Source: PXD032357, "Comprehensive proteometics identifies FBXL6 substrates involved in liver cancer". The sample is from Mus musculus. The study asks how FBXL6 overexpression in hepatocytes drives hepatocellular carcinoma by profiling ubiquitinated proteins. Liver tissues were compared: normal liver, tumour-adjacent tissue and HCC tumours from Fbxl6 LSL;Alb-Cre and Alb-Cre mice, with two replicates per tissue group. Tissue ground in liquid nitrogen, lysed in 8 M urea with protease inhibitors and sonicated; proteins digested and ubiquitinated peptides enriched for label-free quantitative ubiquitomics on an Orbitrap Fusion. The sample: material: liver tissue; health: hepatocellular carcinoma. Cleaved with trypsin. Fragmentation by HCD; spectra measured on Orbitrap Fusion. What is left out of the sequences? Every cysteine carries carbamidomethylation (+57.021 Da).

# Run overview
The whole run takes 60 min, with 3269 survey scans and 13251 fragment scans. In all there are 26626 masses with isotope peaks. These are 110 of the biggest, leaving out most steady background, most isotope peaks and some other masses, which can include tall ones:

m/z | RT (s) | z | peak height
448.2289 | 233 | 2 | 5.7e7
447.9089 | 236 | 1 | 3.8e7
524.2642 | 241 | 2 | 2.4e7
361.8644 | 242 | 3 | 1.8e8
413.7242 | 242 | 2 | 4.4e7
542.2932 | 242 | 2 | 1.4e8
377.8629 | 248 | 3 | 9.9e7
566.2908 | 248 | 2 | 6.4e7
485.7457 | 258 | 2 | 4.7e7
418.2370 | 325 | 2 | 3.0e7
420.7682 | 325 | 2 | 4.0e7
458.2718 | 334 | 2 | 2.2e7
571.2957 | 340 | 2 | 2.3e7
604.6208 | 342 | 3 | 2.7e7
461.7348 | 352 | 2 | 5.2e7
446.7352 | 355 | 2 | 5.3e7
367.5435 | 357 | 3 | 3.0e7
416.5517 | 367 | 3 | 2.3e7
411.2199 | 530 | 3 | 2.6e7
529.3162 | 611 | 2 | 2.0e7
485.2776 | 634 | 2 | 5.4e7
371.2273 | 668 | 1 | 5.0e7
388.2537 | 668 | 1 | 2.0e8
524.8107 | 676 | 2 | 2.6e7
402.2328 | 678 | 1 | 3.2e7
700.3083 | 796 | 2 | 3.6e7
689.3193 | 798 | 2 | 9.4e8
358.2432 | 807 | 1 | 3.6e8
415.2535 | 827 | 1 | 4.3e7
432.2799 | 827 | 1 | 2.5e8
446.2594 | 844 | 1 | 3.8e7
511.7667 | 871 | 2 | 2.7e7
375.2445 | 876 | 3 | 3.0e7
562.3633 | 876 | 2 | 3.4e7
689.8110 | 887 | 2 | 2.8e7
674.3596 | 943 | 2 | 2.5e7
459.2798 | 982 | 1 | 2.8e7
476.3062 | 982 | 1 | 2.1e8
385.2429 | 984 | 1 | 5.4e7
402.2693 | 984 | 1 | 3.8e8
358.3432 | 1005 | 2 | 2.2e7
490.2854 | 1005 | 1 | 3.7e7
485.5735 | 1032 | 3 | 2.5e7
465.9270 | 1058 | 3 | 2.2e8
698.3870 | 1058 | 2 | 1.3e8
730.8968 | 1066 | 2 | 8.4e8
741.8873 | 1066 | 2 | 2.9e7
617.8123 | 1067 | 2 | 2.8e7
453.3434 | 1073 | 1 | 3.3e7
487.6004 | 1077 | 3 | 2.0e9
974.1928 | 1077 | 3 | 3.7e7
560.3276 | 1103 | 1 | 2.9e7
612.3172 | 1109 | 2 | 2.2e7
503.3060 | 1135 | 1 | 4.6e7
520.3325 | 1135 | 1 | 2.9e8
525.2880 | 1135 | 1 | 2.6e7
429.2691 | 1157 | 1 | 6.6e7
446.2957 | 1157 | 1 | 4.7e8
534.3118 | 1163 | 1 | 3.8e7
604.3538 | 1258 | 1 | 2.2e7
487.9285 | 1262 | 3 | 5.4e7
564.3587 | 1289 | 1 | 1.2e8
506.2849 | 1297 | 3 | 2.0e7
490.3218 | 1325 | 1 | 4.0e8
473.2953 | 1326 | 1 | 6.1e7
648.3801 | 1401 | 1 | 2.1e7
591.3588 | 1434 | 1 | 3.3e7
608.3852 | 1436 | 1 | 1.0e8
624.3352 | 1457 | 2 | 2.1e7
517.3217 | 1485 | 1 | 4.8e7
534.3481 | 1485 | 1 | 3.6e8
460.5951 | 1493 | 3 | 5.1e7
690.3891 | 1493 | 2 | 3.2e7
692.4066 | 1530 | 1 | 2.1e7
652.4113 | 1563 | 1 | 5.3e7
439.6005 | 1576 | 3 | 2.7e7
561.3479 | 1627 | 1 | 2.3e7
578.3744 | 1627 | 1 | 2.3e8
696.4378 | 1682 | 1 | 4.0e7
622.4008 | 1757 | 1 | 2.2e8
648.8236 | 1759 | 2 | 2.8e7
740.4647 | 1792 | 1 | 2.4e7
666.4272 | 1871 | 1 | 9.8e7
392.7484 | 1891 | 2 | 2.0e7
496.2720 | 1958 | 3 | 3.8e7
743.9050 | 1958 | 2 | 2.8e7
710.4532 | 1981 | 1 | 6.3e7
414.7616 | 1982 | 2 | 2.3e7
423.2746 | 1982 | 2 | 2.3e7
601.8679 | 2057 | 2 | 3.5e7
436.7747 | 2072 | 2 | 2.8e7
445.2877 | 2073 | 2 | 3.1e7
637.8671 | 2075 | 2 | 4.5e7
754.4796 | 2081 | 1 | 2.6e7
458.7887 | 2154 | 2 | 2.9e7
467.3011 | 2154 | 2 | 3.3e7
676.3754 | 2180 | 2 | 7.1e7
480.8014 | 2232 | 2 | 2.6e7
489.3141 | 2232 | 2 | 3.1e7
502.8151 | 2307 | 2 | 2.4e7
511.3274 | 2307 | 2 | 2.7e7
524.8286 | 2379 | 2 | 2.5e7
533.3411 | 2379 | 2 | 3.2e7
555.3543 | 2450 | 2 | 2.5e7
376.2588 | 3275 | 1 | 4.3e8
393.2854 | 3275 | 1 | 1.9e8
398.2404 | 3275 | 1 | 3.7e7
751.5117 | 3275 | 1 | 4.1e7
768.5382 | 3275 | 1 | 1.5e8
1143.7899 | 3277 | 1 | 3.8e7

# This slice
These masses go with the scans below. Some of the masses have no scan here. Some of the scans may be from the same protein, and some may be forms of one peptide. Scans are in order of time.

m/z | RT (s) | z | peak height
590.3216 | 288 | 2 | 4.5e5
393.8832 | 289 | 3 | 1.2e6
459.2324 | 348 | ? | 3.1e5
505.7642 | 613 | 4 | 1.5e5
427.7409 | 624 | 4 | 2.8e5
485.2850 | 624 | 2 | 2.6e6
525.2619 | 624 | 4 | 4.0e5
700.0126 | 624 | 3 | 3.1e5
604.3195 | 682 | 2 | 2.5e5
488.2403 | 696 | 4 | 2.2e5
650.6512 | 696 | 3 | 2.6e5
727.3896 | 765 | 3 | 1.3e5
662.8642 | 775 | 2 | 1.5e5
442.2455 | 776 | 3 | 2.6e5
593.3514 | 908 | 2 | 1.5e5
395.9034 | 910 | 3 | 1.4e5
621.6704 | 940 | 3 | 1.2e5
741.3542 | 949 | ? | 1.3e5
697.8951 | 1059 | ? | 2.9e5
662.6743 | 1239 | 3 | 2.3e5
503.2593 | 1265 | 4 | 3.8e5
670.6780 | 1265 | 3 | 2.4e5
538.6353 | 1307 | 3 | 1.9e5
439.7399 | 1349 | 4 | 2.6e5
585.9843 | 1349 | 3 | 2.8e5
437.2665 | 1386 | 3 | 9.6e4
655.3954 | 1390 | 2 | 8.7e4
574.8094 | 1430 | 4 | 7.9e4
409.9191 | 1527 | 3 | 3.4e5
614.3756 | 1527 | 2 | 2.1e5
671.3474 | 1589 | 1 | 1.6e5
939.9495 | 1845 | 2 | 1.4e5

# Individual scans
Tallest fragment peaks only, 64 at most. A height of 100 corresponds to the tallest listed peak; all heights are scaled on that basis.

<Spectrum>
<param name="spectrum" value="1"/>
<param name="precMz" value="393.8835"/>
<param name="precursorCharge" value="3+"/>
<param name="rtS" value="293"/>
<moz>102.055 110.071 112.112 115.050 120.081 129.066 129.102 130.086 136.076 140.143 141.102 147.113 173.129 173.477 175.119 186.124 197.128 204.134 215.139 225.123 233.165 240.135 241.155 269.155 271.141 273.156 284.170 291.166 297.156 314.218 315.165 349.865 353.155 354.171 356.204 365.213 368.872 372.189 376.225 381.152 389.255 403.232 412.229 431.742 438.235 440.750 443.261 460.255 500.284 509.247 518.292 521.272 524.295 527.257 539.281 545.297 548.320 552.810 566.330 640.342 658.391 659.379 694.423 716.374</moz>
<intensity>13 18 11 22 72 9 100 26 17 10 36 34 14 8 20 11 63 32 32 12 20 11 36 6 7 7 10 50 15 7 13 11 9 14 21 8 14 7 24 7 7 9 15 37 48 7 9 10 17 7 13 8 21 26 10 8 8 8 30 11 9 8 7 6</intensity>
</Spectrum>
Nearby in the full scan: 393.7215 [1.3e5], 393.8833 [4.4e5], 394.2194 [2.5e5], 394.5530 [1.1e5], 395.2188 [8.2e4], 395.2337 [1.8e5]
Match: ELEK(+114.04)KFSGK, 0.98
Fragment ions: 102.06 -> a1; 120.08 -> imm(F); 129.10 -> y1-H2O; 130.09 -> y1-NH3; 147.11 -> y1; 186.12 -> y2-H2O; 204.13 -> y2; 215.14 -> a2; 225.12 -> b2-H2O; 273.16 -> y3-H2O; 291.17 -> y3; 438.24 -> y4; 460.26 -> y7-H2O++; 500.28 -> EK(+114.04)K internal; 548.32 -> y5-H2O; 566.33 -> y5

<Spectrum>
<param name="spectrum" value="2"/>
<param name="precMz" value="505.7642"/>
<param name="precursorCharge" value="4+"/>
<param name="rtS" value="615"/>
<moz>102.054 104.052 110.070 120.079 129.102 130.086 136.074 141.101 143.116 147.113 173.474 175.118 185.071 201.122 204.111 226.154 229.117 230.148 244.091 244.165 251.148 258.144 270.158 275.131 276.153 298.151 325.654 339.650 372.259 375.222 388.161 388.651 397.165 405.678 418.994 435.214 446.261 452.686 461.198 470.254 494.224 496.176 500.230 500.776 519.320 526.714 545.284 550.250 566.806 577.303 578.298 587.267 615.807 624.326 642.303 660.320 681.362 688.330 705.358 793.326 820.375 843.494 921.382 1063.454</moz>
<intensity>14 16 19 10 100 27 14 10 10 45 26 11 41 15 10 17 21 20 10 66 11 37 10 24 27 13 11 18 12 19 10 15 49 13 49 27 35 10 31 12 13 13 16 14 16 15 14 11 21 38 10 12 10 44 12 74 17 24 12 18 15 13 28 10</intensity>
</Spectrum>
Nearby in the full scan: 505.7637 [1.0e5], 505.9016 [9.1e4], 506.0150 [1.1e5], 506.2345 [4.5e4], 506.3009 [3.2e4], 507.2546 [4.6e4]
Match: TKIDSDLDNEQK(+114.04)FKPK, 0.98
Fragment ions: 102.05 -> imm(E); 120.08 -> imm(F); 129.10 -> y1-H2O; 130.09 -> y1-NH3; 147.11 -> y1; 226.15 -> y2-H2O; 230.15 -> b2; 244.17 -> y2; 372.26 -> y3; 500.78 -> y7-H2O++; 519.32 -> y4; 545.28 -> b5; 566.81 -> y8++; 615.81 -> y9-NH3++; 624.33 -> y9++; 642.30 -> b6-H2O; 660.32 -> b6

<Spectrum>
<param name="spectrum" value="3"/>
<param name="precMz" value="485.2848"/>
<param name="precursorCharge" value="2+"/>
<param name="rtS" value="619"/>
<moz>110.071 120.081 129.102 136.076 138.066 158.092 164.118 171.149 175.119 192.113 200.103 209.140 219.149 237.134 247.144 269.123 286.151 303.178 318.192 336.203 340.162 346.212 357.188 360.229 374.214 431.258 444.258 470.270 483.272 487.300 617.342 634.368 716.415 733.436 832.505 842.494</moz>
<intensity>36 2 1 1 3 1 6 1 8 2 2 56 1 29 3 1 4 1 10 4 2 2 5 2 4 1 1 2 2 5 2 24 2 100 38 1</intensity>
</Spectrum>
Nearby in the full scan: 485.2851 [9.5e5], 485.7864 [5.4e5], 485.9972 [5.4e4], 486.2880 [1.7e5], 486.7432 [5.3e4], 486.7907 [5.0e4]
Match: HVVFIAQR, 0.99
Fragment ions: 110.07 -> imm(H); 120.08 -> imm(F); 158.09 -> y1-NH3; 175.12 -> y1; 200.10 -> AQ internal; 209.14 -> a2; 219.15 -> VF-CO internal; 237.13 -> b2; 247.14 -> VF internal; 286.15 -> y2-NH3; 303.18 -> y2; 318.19 -> b3-H2O; 336.20 -> b3; 346.21 -> VVF internal; 357.19 -> y3-NH3; 360.23 -> VFI internal; 374.21 -> y3; 470.27 -> y4-NH3; 483.27 -> b4; 487.30 -> y4; 617.34 -> y5-NH3; 634.37 -> y5; 716.42 -> y6-NH3; 733.44 -> y6; 832.51 -> y7

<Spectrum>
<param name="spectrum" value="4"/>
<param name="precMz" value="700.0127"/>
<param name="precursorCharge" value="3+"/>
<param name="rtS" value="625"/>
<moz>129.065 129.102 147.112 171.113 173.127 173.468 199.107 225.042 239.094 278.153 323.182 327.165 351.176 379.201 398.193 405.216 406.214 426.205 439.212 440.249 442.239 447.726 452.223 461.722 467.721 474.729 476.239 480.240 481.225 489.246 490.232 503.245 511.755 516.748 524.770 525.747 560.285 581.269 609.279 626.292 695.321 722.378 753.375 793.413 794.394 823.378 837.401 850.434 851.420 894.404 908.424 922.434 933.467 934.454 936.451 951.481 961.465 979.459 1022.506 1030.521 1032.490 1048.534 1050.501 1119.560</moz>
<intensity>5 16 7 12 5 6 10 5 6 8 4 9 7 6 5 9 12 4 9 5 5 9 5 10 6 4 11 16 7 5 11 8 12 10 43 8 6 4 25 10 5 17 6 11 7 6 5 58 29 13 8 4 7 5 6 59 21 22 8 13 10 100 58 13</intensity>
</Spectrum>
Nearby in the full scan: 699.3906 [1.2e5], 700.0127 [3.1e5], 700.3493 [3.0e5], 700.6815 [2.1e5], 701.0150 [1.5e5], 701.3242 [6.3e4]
Match: GVGHEEK(+114.04)GAAPTGAIETTMK, 0.99
Fragment ions: 129.07 -> GA internal; 129.10 -> a2; 147.11 -> y1; 171.11 -> PT-CO internal; 199.11 -> PT internal; 278.15 -> y2; 323.18 -> a4; 327.17 -> APTG internal; 351.18 -> b4; 379.20 -> y3; 426.21 -> b7++; 440.25 -> PTGAI internal; 442.24 -> K(+114.04)GAA internal; 476.24 -> y9++; 480.24 -> y4; 481.23 -> b9-H2O++; 490.23 -> b9++; 516.75 -> b10-H2O++; 524.77 -> y10++; 525.75 -> b10++; 560.29 -> y11++; 609.28 -> y5; 722.38 -> y6; 793.41 -> y7; 850.43 -> y8; 851.42 -> b17-H2O++; 908.42 -> b8; 933.47 -> y9-H2O; 934.45 -> y9-NH3; 951.48 -> y9; 961.47 -> b9-H2O; 979.46 -> b9; 1022.51 -> a10; 1030.52 -> y10-H2O; 1032.49 -> b10-H2O; 1048.53 -> y10; 1050.50 -> b10; 1119.56 -> y11

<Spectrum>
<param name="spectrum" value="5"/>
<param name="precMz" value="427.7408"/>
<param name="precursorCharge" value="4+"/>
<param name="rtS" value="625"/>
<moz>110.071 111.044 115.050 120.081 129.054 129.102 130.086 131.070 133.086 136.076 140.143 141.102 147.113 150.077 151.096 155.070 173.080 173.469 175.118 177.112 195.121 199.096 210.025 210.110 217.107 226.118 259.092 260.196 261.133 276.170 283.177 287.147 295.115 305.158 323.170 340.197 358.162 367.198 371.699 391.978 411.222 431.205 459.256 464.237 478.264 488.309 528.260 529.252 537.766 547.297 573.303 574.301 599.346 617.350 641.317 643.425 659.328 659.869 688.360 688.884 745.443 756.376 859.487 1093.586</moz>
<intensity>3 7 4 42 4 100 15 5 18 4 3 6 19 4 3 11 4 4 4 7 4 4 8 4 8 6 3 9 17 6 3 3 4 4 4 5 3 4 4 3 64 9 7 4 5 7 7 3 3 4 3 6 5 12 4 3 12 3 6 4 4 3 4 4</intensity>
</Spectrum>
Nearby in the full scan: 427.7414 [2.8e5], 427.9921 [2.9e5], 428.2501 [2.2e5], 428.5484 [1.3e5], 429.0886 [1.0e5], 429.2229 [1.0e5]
Match: FKPK(+114.04)SFNKEEVLK, 0.60 / FK(+114.04)PKSFNKEEVLK, 0.40
The doubt is over which residue is modified.
Fragment ions (top candidate): 120.08 -> imm(F); 129.10 -> y1-H2O; 130.09 -> y1-NH3; 147.11 -> y1; 260.20 -> y2; 276.17 -> b2; 358.16 -> EEV internal; 478.26 -> y11+++; 488.31 -> y4; 547.30 -> y9++; 574.30 -> PK(+114.04)SF internal; 617.35 -> y5; 745.44 -> y6; 859.49 -> y7; 1093.59 -> y9

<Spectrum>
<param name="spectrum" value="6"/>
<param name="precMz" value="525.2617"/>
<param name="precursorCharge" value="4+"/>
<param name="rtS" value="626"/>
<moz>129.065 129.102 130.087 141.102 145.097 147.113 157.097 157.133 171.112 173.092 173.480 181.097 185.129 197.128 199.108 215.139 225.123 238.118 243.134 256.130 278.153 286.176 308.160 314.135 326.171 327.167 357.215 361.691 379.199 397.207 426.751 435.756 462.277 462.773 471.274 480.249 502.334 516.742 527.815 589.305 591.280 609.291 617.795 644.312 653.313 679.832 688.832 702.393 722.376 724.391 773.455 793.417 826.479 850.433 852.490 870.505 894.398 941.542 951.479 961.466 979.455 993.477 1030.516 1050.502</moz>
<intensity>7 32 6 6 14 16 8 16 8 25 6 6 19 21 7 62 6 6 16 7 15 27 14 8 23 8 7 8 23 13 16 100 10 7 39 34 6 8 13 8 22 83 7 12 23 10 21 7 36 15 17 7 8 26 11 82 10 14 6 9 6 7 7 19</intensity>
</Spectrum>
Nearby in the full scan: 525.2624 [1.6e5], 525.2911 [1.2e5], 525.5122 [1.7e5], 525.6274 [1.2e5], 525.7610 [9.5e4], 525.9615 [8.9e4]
Same neutral mass as scan 4, in a different charge state and at about the same time. Recurring here: that scan's y2, y3, y4, y5, y6, y7, y8 and y9.
Match: GVGHEEK(+114.04)GAAPTGAIETTMK, 0.99
Fragment ions: 129.10 -> a2; 130.09 -> y1-NH3; 147.11 -> y1; 157.10 -> b2; 181.10 -> y3-H2O++; 238.12 -> PTG-H2O internal; 256.13 -> PTG internal; 278.15 -> y2; 327.17 -> APTG internal; 361.69 -> y6++; 379.20 -> y3; 397.21 -> y7++; 480.25 -> y4; 516.74 -> b10-H2O++; 591.28 -> y5-H2O; 609.29 -> y5; 644.31 -> b13-H2O++; 653.31 -> b13++; 679.83 -> b14-H2O++; 688.83 -> b14++; 722.38 -> y6; 793.42 -> y7; 850.43 -> y8; 951.48 -> y9; 979.46 -> b9; 1030.52 -> y10-H2O; 1050.50 -> b10

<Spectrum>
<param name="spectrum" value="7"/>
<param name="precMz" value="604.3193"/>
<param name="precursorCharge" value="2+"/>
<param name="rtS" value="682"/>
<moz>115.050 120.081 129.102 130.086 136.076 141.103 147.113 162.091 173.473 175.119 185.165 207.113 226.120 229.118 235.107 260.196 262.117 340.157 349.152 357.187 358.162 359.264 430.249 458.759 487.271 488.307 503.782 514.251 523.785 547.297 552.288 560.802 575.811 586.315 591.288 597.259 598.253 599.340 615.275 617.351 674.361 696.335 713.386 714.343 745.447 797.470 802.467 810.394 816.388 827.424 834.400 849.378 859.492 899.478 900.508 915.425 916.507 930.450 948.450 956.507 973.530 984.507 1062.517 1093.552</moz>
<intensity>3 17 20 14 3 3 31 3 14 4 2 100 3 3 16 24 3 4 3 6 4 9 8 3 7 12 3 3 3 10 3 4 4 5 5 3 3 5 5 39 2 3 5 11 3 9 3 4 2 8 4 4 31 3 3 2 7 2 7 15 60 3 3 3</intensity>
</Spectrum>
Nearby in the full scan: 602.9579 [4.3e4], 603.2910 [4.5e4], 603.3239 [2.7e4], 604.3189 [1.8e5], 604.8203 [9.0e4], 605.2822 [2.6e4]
Match: SFNK(+114.04)EEVLK, 0.99
Fragment ions: 120.08 -> imm(F); 129.10 -> y1-H2O; 130.09 -> y1-NH3; 147.11 -> y1; 207.11 -> a2; 229.12 -> EV internal; 235.11 -> b2; 260.20 -> y2; 262.12 -> FN internal; 349.15 -> b3; 357.19 -> NK(+114.04) internal; 358.16 -> EEV internal; 359.26 -> y3; 430.25 -> y6++; 487.27 -> y7++; 488.31 -> y4; 552.29 -> y8-NH3++; 560.80 -> y8++; 591.29 -> b4; 599.34 -> y5-H2O; 615.28 -> NK(+114.04)EE internal; 617.35 -> y5; 849.38 -> b6; 859.49 -> y6; 948.45 -> b7; 956.51 -> y7-NH3; 973.53 -> y7

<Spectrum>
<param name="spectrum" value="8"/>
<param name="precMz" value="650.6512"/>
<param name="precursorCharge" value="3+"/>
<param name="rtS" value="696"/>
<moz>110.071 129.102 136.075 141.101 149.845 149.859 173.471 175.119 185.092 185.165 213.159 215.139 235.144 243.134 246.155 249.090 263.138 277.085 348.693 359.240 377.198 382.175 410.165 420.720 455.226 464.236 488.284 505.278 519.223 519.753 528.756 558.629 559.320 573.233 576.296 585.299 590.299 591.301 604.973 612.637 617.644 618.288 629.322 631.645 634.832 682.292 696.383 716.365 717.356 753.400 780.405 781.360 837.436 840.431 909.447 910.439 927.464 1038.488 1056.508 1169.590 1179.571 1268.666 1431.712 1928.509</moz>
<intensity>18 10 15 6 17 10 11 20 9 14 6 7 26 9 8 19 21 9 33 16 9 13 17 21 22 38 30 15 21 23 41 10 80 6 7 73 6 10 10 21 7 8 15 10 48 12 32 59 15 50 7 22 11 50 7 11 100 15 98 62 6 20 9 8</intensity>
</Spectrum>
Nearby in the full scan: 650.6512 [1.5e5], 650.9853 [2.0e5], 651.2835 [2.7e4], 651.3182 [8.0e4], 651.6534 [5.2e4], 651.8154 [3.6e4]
Match: M(+15.99)EK(+114.04)YVIESSGHAELAR, 0.99
Fragment ions: 110.07 -> imm(H); 136.08 -> imm(Y); 175.12 -> y1; 185.17 -> VI-CO internal; 213.16 -> VI internal; 215.14 -> IE-CO internal; 235.14 -> YV-CO internal; 243.13 -> IE internal; 246.16 -> y2; 249.09 -> a2; 263.14 -> YV internal; 277.09 -> b2; 348.69 -> y6++; 359.24 -> y3; 382.18 -> b5-H2O++; 420.72 -> y8++; 455.23 -> y9-H2O++; 464.24 -> y9++; 488.28 -> y4; 505.28 -> K(+114.04)YV internal; 519.22 -> b3; 519.75 -> y10-H2O++; 528.76 -> y10++; 558.63 -> y14+++; 559.32 -> y5; 576.30 -> y11-H2O++; 585.30 -> y11++; 618.29 -> b4-CH4SO; 629.32 -> precursor-CH4SO+++; 634.83 -> y12++; 682.29 -> b4; 696.38 -> y6; 716.37 -> y13++; 717.36 -> b5-CH4SO; 753.40 -> y7; 781.36 -> b5; 837.44 -> y14++; 840.43 -> y8; 909.45 -> y9-H2O; 910.44 -> y9-NH3; 927.46 -> y9; 1038.49 -> y10-H2O; 1056.51 -> y10; 1169.59 -> y11; 1268.67 -> y12; 1431.71 -> y13

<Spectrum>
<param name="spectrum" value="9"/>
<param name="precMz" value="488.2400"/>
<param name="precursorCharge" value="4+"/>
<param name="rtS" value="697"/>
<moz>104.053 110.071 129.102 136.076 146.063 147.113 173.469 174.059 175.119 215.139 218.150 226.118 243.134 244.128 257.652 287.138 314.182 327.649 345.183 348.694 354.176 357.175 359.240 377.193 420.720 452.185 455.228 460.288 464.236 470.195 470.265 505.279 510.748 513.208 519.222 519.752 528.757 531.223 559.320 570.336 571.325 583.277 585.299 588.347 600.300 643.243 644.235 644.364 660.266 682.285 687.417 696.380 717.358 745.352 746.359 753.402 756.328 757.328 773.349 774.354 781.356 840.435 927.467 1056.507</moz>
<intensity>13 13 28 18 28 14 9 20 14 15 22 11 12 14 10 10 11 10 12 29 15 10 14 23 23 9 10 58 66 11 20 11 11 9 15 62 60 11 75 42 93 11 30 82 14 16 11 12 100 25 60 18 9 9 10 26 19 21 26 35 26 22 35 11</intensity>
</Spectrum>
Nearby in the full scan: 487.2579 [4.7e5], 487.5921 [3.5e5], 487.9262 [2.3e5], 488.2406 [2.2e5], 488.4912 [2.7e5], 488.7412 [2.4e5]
Same neutral mass as scan 8, at another charge and at about the same time. The peaks in common include that scan's y7, y8, y8++, y9, y9++, y10, y10++ and y11++.
Match: M(+15.99)EK(+114.04)YVIESSGHAELAR, 0.99
Fragment ions: 104.05 -> imm(M); 110.07 -> imm(H); 136.08 -> imm(Y); 175.12 -> y1; 348.69 -> y6++; 359.24 -> y3; 420.72 -> y8++; 455.23 -> y9-H2O++; 464.24 -> y9++; 505.28 -> K(+114.04)YV internal; 519.22 -> b3; 519.75 -> y10-H2O++; 528.76 -> y10++; 559.32 -> y5; 585.30 -> y11++; 682.29 -> b4; 696.38 -> y6; 717.36 -> b5-CH4SO; 753.40 -> y7; 781.36 -> b5; 840.44 -> y8; 927.47 -> y9; 1056.51 -> y10

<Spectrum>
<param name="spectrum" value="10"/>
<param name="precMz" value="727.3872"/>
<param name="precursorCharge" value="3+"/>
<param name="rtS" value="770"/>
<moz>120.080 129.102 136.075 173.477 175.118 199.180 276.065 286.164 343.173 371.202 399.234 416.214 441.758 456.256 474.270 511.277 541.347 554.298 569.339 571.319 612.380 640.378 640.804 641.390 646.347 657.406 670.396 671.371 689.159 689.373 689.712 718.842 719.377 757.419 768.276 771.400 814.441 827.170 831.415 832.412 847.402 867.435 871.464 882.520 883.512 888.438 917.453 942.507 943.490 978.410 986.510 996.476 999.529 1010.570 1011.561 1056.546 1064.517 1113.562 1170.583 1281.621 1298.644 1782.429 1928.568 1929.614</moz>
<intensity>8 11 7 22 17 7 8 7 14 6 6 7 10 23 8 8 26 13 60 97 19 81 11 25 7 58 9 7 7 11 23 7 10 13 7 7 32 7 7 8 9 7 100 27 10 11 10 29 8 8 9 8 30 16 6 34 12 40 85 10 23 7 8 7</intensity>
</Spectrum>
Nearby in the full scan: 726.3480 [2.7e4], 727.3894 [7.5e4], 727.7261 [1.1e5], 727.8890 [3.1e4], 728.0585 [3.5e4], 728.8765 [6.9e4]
Match: RGEIIAK(+114.04)QGGGGAGGSVPGIER, 0.99
Fragment ions: 175.12 -> y1; 286.16 -> y5++; 343.17 -> b3; 371.20 -> K(+114.04)Q internal; 399.23 -> y3-H2O; 441.76 -> b7++; 456.26 -> b4; 474.27 -> y4; 541.35 -> a5; 554.30 -> y5-NH3; 569.34 -> b5; 571.32 -> y5; 612.38 -> a6; 640.38 -> b6; 646.35 -> b13-H2O++; 670.40 -> y6; 757.42 -> y7; 814.44 -> y8; 871.46 -> y9; 882.52 -> b7; 942.51 -> y10; 999.53 -> y11; 1010.57 -> b8; 1056.55 -> y12; 1113.56 -> y13; 1170.58 -> y14; 1281.62 -> y15-NH3; 1298.64 -> y15

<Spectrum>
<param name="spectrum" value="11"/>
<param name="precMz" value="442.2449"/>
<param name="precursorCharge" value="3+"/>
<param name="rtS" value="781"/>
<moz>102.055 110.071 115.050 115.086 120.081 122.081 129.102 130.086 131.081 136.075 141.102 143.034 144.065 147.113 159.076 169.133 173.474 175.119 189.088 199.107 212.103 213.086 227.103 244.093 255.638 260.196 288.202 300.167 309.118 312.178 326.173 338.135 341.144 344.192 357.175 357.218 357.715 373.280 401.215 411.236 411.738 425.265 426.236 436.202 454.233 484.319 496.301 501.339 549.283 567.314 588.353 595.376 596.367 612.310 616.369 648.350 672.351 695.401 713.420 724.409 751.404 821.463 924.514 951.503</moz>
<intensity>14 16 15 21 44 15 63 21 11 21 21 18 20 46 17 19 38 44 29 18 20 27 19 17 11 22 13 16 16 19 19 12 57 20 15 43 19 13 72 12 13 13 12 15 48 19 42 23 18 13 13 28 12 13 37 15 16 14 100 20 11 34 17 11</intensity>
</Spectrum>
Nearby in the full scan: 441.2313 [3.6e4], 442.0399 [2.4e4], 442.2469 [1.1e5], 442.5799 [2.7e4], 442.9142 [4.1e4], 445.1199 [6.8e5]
Match: TGK(+114.04)PNPDQLLK, 0.99
Fragment ions: 129.10 -> y1-H2O; 130.09 -> y1-NH3; 131.08 -> a2; 147.11 -> y1; 159.08 -> b2; 260.20 -> y2; 341.14 -> PDQ internal; 357.18 -> DQL internal; 357.22 -> y6++; 373.28 -> y3; 401.22 -> b3; 454.23 -> PDQL internal; 484.32 -> y4-NH3; 501.34 -> y4; 567.31 -> PDQLL internal; 612.31 -> b5; 616.37 -> y5; 695.40 -> y6-H2O; 713.42 -> y6; 924.51 -> y8

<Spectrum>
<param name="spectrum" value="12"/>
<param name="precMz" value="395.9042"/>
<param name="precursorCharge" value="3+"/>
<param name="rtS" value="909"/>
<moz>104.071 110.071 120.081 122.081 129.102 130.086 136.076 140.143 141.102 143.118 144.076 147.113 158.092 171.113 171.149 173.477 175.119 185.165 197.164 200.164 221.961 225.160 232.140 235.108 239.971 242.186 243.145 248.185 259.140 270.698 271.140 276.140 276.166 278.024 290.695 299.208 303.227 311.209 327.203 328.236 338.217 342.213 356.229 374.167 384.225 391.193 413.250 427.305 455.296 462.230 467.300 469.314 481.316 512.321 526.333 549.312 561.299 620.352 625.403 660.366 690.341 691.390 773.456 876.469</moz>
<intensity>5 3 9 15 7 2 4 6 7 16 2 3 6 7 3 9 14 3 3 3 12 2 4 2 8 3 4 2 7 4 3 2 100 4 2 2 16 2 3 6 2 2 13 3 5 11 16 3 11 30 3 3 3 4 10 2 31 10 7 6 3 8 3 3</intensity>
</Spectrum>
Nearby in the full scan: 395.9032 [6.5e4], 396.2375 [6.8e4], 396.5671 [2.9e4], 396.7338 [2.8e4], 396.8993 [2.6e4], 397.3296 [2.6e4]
Match: GIK(+114.04)LVVADTR, 0.99
Fragment ions: 143.12 -> a2; 158.09 -> y1-NH3; 171.11 -> b2; 175.12 -> y1; 259.14 -> y2-NH3; 276.17 -> y2; 328.24 -> IK(+114.04)-CO internal; 356.23 -> IK(+114.04) internal; 374.17 -> y3-NH3; 391.19 -> y3; 413.25 -> b3; 455.30 -> K(+114.04)LV internal; 462.23 -> y4; 469.31 -> IK(+114.04)L internal; 526.33 -> b4; 561.30 -> y5; 625.40 -> b5; 660.37 -> y6; 773.46 -> y7

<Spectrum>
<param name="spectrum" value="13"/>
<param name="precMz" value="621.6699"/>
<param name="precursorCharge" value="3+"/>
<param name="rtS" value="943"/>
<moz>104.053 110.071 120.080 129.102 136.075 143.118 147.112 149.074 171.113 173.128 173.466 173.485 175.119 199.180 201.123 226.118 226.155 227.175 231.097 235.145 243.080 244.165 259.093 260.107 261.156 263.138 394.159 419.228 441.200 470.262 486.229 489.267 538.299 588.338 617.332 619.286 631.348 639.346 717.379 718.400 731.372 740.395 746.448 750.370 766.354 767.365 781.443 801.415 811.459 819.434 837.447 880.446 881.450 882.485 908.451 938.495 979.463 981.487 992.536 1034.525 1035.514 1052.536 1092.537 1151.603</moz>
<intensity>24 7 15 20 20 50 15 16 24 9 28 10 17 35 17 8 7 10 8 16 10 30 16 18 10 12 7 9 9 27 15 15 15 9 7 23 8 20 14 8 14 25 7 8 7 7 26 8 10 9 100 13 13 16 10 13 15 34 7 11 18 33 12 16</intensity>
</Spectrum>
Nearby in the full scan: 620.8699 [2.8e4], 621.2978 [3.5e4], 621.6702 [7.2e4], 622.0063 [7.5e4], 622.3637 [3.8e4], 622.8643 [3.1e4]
Match: ILNEK(+114.04)VNTPTTTVYR, 0.99
Fragment ions: 136.08 -> imm(Y); 175.12 -> y1; 199.18 -> a2; 227.18 -> b2; 419.23 -> y7++; 470.26 -> b4; 486.23 -> NEK(+114.04) internal; 538.30 -> y4; 639.35 -> y5; 740.40 -> y6; 811.46 -> b6; 819.43 -> y7-H2O; 837.45 -> y7; 938.50 -> y8; 1034.53 -> y9-H2O; 1035.51 -> y9-NH3; 1052.54 -> y9; 1151.60 -> y10

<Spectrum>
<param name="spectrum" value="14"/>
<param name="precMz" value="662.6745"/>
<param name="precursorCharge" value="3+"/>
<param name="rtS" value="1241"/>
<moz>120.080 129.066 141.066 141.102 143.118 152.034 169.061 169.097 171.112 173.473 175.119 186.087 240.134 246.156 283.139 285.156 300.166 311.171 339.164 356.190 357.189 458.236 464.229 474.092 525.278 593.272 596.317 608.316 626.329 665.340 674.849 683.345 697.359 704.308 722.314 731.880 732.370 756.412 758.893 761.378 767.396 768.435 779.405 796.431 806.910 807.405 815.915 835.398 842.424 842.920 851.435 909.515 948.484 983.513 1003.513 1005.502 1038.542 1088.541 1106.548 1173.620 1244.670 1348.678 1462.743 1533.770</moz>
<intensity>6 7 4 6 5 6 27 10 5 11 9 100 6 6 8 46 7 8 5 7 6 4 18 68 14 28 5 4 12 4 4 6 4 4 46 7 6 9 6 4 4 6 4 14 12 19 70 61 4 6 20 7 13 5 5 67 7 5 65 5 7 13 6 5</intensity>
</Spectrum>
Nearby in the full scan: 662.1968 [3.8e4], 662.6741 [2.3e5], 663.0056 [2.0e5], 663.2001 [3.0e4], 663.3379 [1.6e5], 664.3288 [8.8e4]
Match: GQVAPANK(+114.04)TGILEESMAR, 0.99
Fragment ions: 141.10 -> AP-CO internal; 143.12 -> VA-CO internal; 169.06 -> b2-NH3; 169.10 -> AP internal; 171.11 -> VA internal; 175.12 -> y1; 186.09 -> b2; 240.13 -> APA internal; 246.16 -> y2; 283.14 -> PAN internal; 285.16 -> b3; 339.16 -> b4-NH3; 356.19 -> b4; 357.19 -> NK(+114.04) internal; 458.24 -> NK(+114.04)T internal; 464.23 -> y4; 525.28 -> PANK(+114.04) internal; 593.27 -> y5; 626.33 -> PANK(+114.04)T internal; 674.85 -> y11++; 683.35 -> PANK(+114.04)TG internal; 704.31 -> y6-H2O; 722.31 -> y6; 767.40 -> y13++; 806.91 -> y14-H2O++; 807.41 -> y14-NH3++; 815.92 -> y14++; 835.40 -> y7; 842.42 -> y15-H2O++; 842.92 -> y15-NH3++; 851.44 -> y15++; 948.48 -> y8; 1005.50 -> y9; 1038.54 -> b10; 1088.54 -> y10-H2O; 1106.55 -> y10; 1348.68 -> y11; 1462.74 -> y12; 1533.77 -> y13

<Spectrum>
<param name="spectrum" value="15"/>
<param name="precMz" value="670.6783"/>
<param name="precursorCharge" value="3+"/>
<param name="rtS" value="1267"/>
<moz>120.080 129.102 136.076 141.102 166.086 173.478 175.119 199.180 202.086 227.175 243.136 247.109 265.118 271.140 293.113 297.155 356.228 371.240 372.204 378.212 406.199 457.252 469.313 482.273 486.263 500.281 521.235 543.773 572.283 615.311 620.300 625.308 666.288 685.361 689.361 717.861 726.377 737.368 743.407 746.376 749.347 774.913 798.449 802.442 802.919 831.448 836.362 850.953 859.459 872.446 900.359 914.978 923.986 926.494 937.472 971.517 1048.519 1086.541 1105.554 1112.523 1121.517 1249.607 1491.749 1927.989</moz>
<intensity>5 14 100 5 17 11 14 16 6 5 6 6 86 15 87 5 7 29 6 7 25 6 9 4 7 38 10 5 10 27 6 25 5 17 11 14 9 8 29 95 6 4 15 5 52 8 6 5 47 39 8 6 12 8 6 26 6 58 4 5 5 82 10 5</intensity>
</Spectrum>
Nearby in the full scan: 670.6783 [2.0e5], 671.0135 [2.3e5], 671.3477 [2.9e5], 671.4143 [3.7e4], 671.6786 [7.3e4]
Match: YELIK(+114.04)YDVEKDEPVR, 0.99
Fragment ions: 136.08 -> imm(Y); 175.12 -> y1; 199.18 -> LI-CO internal; 227.18 -> LI internal; 243.14 -> EL internal; 265.12 -> a2; 293.11 -> b2; 356.23 -> IK(+114.04) internal; 371.24 -> y3; 372.20 -> y6++; 406.20 -> b3; 469.31 -> LIK(+114.04) internal; 482.27 -> y4-H2O; 486.26 -> y8++; 500.28 -> y4; 521.24 -> K(+114.04)YD internal; 543.77 -> y9++; 615.31 -> y5; 620.30 -> K(+114.04)YDV internal; 625.31 -> y10++; 689.36 -> b10-H2O++; 726.38 -> y6-NH3; 737.37 -> y11-H2O++; 743.41 -> y6; 746.38 -> y11++; 802.92 -> y12++; 850.95 -> y13-NH3++; 859.46 -> y13++; 872.45 -> y7; 914.98 -> y14-H2O++; 923.99 -> y14++; 971.52 -> y8; 1086.54 -> y9; 1249.61 -> y10; 1491.75 -> y11

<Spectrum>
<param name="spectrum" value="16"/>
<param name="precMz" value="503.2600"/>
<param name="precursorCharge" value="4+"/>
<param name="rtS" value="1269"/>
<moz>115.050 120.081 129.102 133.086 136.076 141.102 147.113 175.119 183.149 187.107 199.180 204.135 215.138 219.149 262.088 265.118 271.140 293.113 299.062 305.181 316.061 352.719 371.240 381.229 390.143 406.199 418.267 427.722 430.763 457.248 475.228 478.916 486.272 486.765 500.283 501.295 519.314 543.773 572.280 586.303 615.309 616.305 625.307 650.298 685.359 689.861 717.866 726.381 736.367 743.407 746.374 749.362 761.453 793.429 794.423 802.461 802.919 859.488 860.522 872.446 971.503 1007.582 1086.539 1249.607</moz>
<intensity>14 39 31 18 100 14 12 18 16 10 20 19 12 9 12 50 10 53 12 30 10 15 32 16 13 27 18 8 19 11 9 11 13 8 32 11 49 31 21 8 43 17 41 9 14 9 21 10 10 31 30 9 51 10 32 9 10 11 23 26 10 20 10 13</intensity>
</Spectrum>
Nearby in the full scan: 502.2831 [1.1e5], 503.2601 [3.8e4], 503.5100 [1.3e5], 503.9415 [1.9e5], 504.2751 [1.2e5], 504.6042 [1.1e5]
Same neutral mass as scan 15, in a different charge state and at about the same time. Recurring here: scan 15's y6, y7, y9, y9++, y10, y10++, y11++ and y12++.
Match: YELIK(+114.04)YDVEKDEPVR, 0.99
Fragment ions: 136.08 -> imm(Y); 175.12 -> y1; 265.12 -> a2; 293.11 -> b2; 371.24 -> y3; 406.20 -> b3; 427.72 -> y7-H2O++; 500.28 -> y4; 543.77 -> y9++; 615.31 -> y5; 616.31 -> y10-H2O++; 625.31 -> y10++; 726.38 -> y6-NH3; 743.41 -> y6; 746.37 -> y11++; 802.92 -> y12++; 872.45 -> y7; 1086.54 -> y9; 1249.61 -> y10

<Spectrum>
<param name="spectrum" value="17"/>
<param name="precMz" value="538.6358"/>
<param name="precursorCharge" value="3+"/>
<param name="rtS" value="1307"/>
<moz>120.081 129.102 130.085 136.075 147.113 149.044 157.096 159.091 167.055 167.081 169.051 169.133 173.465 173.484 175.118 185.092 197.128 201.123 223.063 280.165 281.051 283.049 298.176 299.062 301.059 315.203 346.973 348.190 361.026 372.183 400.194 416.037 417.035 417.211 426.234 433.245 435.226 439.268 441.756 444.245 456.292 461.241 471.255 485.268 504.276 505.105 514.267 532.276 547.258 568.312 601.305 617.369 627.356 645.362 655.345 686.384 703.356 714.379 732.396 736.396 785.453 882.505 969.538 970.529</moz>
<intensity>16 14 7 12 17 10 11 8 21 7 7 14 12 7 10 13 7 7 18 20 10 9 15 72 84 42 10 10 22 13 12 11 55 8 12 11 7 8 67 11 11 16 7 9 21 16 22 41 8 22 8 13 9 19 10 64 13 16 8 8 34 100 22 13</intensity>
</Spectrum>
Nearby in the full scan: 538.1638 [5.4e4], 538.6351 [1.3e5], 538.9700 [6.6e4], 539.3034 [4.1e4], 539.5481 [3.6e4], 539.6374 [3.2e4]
Match: PSLYALSPVK(+114.04)EPAK, 0.99
Fragment ions: 129.10 -> y1-H2O; 130.09 -> y1-NH3; 136.08 -> imm(Y); 147.11 -> y1; 157.10 -> a2; 167.08 -> b2-H2O; 169.13 -> PV-CO internal; 185.09 -> b2; 197.13 -> PV internal; 201.12 -> y2-NH3; 280.17 -> b3-H2O; 298.18 -> b3; 315.20 -> y3; 348.19 -> LYA internal; 426.23 -> y4-H2O; 433.25 -> y7-NH3++; 435.23 -> SLYA internal; 439.27 -> PVK(+114.04) internal; 441.76 -> y7++; 444.25 -> y4; 461.24 -> b4; 471.26 -> VK(+114.04)E internal; 485.27 -> y8++; 514.27 -> b5-H2O; 532.28 -> b5; 568.31 -> PVK(+114.04)E internal; 617.37 -> a6; 627.36 -> b6-H2O; 645.36 -> b6; 686.38 -> y5; 714.38 -> b7-H2O; 732.40 -> b7; 736.40 -> PVK(+114.04)EPA internal; 785.45 -> y6; 882.51 -> y7; 969.54 -> y8

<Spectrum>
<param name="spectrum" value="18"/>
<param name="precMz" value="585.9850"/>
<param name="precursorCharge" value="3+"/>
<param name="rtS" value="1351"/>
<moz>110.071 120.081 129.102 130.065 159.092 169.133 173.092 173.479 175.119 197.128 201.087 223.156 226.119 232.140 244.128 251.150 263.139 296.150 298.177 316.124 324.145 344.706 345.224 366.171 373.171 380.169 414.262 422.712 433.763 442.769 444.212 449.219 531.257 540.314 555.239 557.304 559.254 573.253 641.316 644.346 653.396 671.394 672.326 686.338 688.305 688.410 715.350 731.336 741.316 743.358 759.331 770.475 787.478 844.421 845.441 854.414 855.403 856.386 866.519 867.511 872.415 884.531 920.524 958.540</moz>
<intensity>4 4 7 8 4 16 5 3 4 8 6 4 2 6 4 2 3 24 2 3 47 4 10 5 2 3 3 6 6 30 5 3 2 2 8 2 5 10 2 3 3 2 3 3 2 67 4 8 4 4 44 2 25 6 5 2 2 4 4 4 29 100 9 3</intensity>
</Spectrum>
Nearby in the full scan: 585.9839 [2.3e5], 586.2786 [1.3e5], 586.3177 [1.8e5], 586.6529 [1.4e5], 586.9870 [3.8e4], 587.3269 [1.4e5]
Match: AEDKEWIPVTK(+114.04)LGR, 0.99
Fragment ions: 159.09 -> imm(W); 169.13 -> PV-CO internal; 173.09 -> a2; 175.12 -> y1; 197.13 -> PV internal; 201.09 -> b2; 232.14 -> y2; 244.13 -> DK internal; 298.18 -> PVT internal; 344.71 -> y5++; 345.22 -> y3; 373.17 -> EDK internal; 380.17 -> b6++; 433.76 -> y7-H2O++; 442.77 -> y7++; 444.21 -> b4; 540.31 -> PVTK(+114.04) internal; 555.24 -> b5-H2O; 557.30 -> KEWI internal; 559.25 -> DKEW internal; 573.25 -> b5; 653.40 -> PVTK(+114.04)L internal; 688.41 -> y5; 731.34 -> a6; 741.32 -> b6-H2O; 759.33 -> b6; 787.48 -> y6; 844.42 -> a7; 866.52 -> y7-H2O; 867.51 -> y7-NH3; 872.42 -> b7; 884.53 -> y7

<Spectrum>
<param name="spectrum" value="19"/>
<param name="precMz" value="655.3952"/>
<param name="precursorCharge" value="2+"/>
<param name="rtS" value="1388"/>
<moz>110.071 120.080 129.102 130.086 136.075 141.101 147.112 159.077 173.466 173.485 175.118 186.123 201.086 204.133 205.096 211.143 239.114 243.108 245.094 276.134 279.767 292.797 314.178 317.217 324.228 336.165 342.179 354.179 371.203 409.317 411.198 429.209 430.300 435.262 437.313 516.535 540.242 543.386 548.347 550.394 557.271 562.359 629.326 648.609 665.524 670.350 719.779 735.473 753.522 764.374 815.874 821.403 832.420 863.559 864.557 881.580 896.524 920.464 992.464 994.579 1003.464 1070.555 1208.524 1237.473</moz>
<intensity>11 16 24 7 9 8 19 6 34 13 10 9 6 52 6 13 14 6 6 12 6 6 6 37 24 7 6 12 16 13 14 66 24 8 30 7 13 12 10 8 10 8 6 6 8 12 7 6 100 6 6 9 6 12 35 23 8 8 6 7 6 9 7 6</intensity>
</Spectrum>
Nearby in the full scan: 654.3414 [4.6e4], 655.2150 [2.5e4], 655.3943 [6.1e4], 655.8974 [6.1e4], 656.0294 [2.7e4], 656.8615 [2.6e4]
Match: DAK(+114.04)QPLLIIGK, 0.99
Fragment ions: 129.10 -> y1-H2O; 130.09 -> y1-NH3; 147.11 -> y1; 159.08 -> a2; 186.12 -> y2-H2O; 204.13 -> y2; 211.14 -> PL internal; 317.22 -> y3; 324.23 -> PLL internal; 371.20 -> K(+114.04)Q internal; 411.20 -> b3-H2O; 429.21 -> b3; 430.30 -> y4; 437.31 -> PLLI internal; 540.24 -> b4-NH3; 543.39 -> y5; 550.39 -> PLLII internal; 557.27 -> b4; 562.36 -> y9++; 753.52 -> y7; 864.56 -> y8-NH3; 881.58 -> y8

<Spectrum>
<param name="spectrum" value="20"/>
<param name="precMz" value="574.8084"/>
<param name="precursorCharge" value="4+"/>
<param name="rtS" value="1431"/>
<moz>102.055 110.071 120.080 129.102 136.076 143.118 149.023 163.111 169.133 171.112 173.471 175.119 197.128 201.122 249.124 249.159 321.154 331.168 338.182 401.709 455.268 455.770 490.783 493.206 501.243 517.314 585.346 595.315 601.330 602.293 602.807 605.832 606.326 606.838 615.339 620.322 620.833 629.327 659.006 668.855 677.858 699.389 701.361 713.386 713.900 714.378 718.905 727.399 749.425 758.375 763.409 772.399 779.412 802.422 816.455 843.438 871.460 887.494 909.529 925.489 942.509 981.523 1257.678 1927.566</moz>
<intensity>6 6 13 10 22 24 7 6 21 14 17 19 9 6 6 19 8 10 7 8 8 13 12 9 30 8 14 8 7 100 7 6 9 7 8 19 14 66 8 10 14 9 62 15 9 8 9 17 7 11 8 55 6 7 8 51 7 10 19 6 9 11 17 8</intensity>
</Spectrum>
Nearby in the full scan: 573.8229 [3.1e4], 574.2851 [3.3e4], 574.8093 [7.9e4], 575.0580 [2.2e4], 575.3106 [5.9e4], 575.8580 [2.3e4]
Match: YIK(+114.04)HISSVTGGPVAAVTYYR, 0.90
Fragment ions: 110.07 -> imm(H); 136.08 -> imm(Y); 143.12 -> VA-CO internal; 169.13 -> PV-CO internal; 171.11 -> VA internal; 175.12 -> y1; 197.13 -> PV internal; 201.12 -> IS internal; 249.16 -> a2; 321.15 -> y2-NH3; 338.18 -> y2; 501.24 -> y3; 602.29 -> y4; 620.32 -> b11-H2O++; 629.33 -> b11++; 668.86 -> b12-H2O++; 677.86 -> b12++; 701.36 -> y5; 727.40 -> b13++; 772.40 -> y6; 843.44 -> y7; 925.49 -> b7-H2O; 942.51 -> y8

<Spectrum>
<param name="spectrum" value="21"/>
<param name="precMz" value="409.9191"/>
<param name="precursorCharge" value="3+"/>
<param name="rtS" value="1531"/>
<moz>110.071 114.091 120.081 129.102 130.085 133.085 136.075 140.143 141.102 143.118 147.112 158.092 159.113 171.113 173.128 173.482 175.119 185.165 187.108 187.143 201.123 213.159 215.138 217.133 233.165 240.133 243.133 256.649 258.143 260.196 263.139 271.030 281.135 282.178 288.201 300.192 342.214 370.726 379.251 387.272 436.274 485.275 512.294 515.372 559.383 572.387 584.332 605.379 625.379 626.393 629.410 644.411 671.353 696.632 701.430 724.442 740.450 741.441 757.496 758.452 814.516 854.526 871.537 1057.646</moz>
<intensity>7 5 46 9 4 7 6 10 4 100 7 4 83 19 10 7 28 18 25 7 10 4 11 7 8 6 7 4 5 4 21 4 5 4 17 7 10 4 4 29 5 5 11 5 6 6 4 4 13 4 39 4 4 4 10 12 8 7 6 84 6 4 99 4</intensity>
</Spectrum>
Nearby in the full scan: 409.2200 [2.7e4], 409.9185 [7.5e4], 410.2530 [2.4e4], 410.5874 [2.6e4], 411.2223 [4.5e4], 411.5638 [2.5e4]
Match: AVSVIEK(+114.04)VLR, 0.99
Fragment ions: 143.12 -> a2; 158.09 -> y1-NH3; 159.11 -> VS-CO internal; 171.11 -> b2; 175.12 -> y1; 185.17 -> VI-CO internal; 187.11 -> VS internal; 213.16 -> VI internal; 215.14 -> IE-CO internal; 240.13 -> b3-H2O; 243.13 -> IE internal; 258.14 -> b3; 288.20 -> y2; 300.19 -> SVI internal; 342.21 -> K(+114.04)V internal; 370.73 -> y5-H2O++; 387.27 -> y3; 436.27 -> y6++; 485.28 -> IEK(+114.04) internal; 629.41 -> y4; 740.45 -> y5-H2O; 758.45 -> y5; 871.54 -> y6; 1057.65 -> y8

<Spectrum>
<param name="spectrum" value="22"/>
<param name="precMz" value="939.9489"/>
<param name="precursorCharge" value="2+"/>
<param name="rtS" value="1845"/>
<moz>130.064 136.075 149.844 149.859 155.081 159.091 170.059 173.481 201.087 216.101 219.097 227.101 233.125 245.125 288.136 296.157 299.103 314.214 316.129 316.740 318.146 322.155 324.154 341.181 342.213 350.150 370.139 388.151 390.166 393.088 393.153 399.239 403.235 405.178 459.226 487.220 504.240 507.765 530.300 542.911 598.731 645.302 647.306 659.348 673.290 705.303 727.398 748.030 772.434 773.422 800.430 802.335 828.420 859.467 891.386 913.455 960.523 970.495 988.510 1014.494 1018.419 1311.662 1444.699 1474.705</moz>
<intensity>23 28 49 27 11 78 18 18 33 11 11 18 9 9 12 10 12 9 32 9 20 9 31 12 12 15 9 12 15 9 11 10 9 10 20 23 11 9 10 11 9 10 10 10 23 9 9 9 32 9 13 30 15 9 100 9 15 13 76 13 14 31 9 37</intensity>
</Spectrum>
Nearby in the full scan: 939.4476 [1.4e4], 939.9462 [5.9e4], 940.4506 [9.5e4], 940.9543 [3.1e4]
Match: K(+114.04)VGPYISEPPEYWEA, 0.99
Fragment ions: 136.08 -> imm(Y); 155.08 -> GP internal; 159.09 -> imm(W); 201.09 -> y2-H2O; 219.10 -> y2; 227.10 -> EP internal; 288.14 -> WE-CO internal; 314.21 -> a2; 316.13 -> WE internal; 318.15 -> GPY internal; 322.16 -> YW-CO internal; 324.15 -> EPP internal; 342.21 -> b2; 350.15 -> YW internal; 390.17 -> PEY internal; 399.24 -> b3; 405.18 -> y3; 487.22 -> PPEY internal; 659.35 -> b5; 772.43 -> b6; 802.34 -> PPEYWE internal; 859.47 -> b7; 891.39 -> y7; 970.50 -> b8-H2O; 988.51 -> b8; 1311.66 -> b11; 1474.71 -> b12

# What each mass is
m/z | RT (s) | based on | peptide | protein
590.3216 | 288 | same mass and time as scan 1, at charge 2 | ELEK(+114.04)KFSGK | Rps7
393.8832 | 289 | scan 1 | ELEK(+114.04)KFSGK | Rps7
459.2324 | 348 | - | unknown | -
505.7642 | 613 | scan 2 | TKIDSDLDNEQK(+114.04)FKPK | Tgtp1
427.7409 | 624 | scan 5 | FKPK(+114.04)SFNKEEVLK (site uncertain) | Tgtp1
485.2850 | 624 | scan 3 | HVVFIAQR | Rps7
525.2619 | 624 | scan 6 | GVGHEEK(+114.04)GAAPTGAIETTMK | Tgtp1
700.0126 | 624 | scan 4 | GVGHEEK(+114.04)GAAPTGAIETTMK | Tgtp1
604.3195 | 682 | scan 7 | SFNK(+114.04)EEVLK | Tgtp1
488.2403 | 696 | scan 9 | M(+15.99)EK(+114.04)YVIESSGHAELAR | Synpo
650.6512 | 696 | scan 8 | M(+15.99)EK(+114.04)YVIESSGHAELAR | Synpo
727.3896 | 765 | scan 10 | RGEIIAK(+114.04)QGGGGAGGSVPGIER | Hnrnpm
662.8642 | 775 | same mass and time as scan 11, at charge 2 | TGK(+114.04)PNPDQLLK | Haao
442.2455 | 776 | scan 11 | TGK(+114.04)PNPDQLLK | Haao
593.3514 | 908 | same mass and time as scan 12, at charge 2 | GIK(+114.04)LVVADTR | Uba1 (or a close relative)
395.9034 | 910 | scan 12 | GIK(+114.04)LVVADTR | Uba1 (or a close relative)
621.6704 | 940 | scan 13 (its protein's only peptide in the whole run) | ILNEK(+114.04)VNTPTTTVYR | Tars1 (rests on one peptide)
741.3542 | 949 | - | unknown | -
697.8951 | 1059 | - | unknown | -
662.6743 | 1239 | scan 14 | GQVAPANK(+114.04)TGILEESMAR | Synpo
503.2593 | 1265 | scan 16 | YELIK(+114.04)YDVEKDEPVR | Slc27a2
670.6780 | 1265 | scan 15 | YELIK(+114.04)YDVEKDEPVR | Slc27a2
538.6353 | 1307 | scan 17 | PSLYALSPVK(+114.04)EPAK | Synpo
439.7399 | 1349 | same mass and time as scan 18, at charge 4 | AEDKEWIPVTK(+114.04)LGR | Rps2
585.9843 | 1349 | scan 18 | AEDKEWIPVTK(+114.04)LGR | Rps2
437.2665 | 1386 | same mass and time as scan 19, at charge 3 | DAK(+114.04)QPLLIIGK | Hacl1
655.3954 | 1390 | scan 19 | DAK(+114.04)QPLLIIGK | Hacl1
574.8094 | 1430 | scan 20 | YIK(+114.04)HISSVTGGPVAAVTYYR | Tgtp1
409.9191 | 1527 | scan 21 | AVSVIEK(+114.04)VLR | Tgtp1
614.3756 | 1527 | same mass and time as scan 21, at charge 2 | AVSVIEK(+114.04)VLR | Tgtp1
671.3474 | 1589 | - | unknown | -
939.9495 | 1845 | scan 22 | K(+114.04)VGPYISEPPEYWEA | Tgtp1

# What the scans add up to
- Scans 1 and 3: 2 peptides of Small ribosomal subunit protein eS7 (Rps7, P62082). These scans cover residues 82-98 of its 194 residues.
- Scans 2, 4, 5, 6, 7, 20, 21 and 22: 7 peptides of T-cell-specific guanine nucleotide triphosphate-binding protein 1 (Tgtp1, Q62293). These scans cover residues 41-50, 78-97, 170-194, 352-371 and 401-415 of its 415 residues.
- Scans 8, 9, 14 and 17: 3 peptides of Synaptopodin (Synpo, Q8CC35). These scans cover residues 587-604, 722-737 and 799-812 of its 929 residues.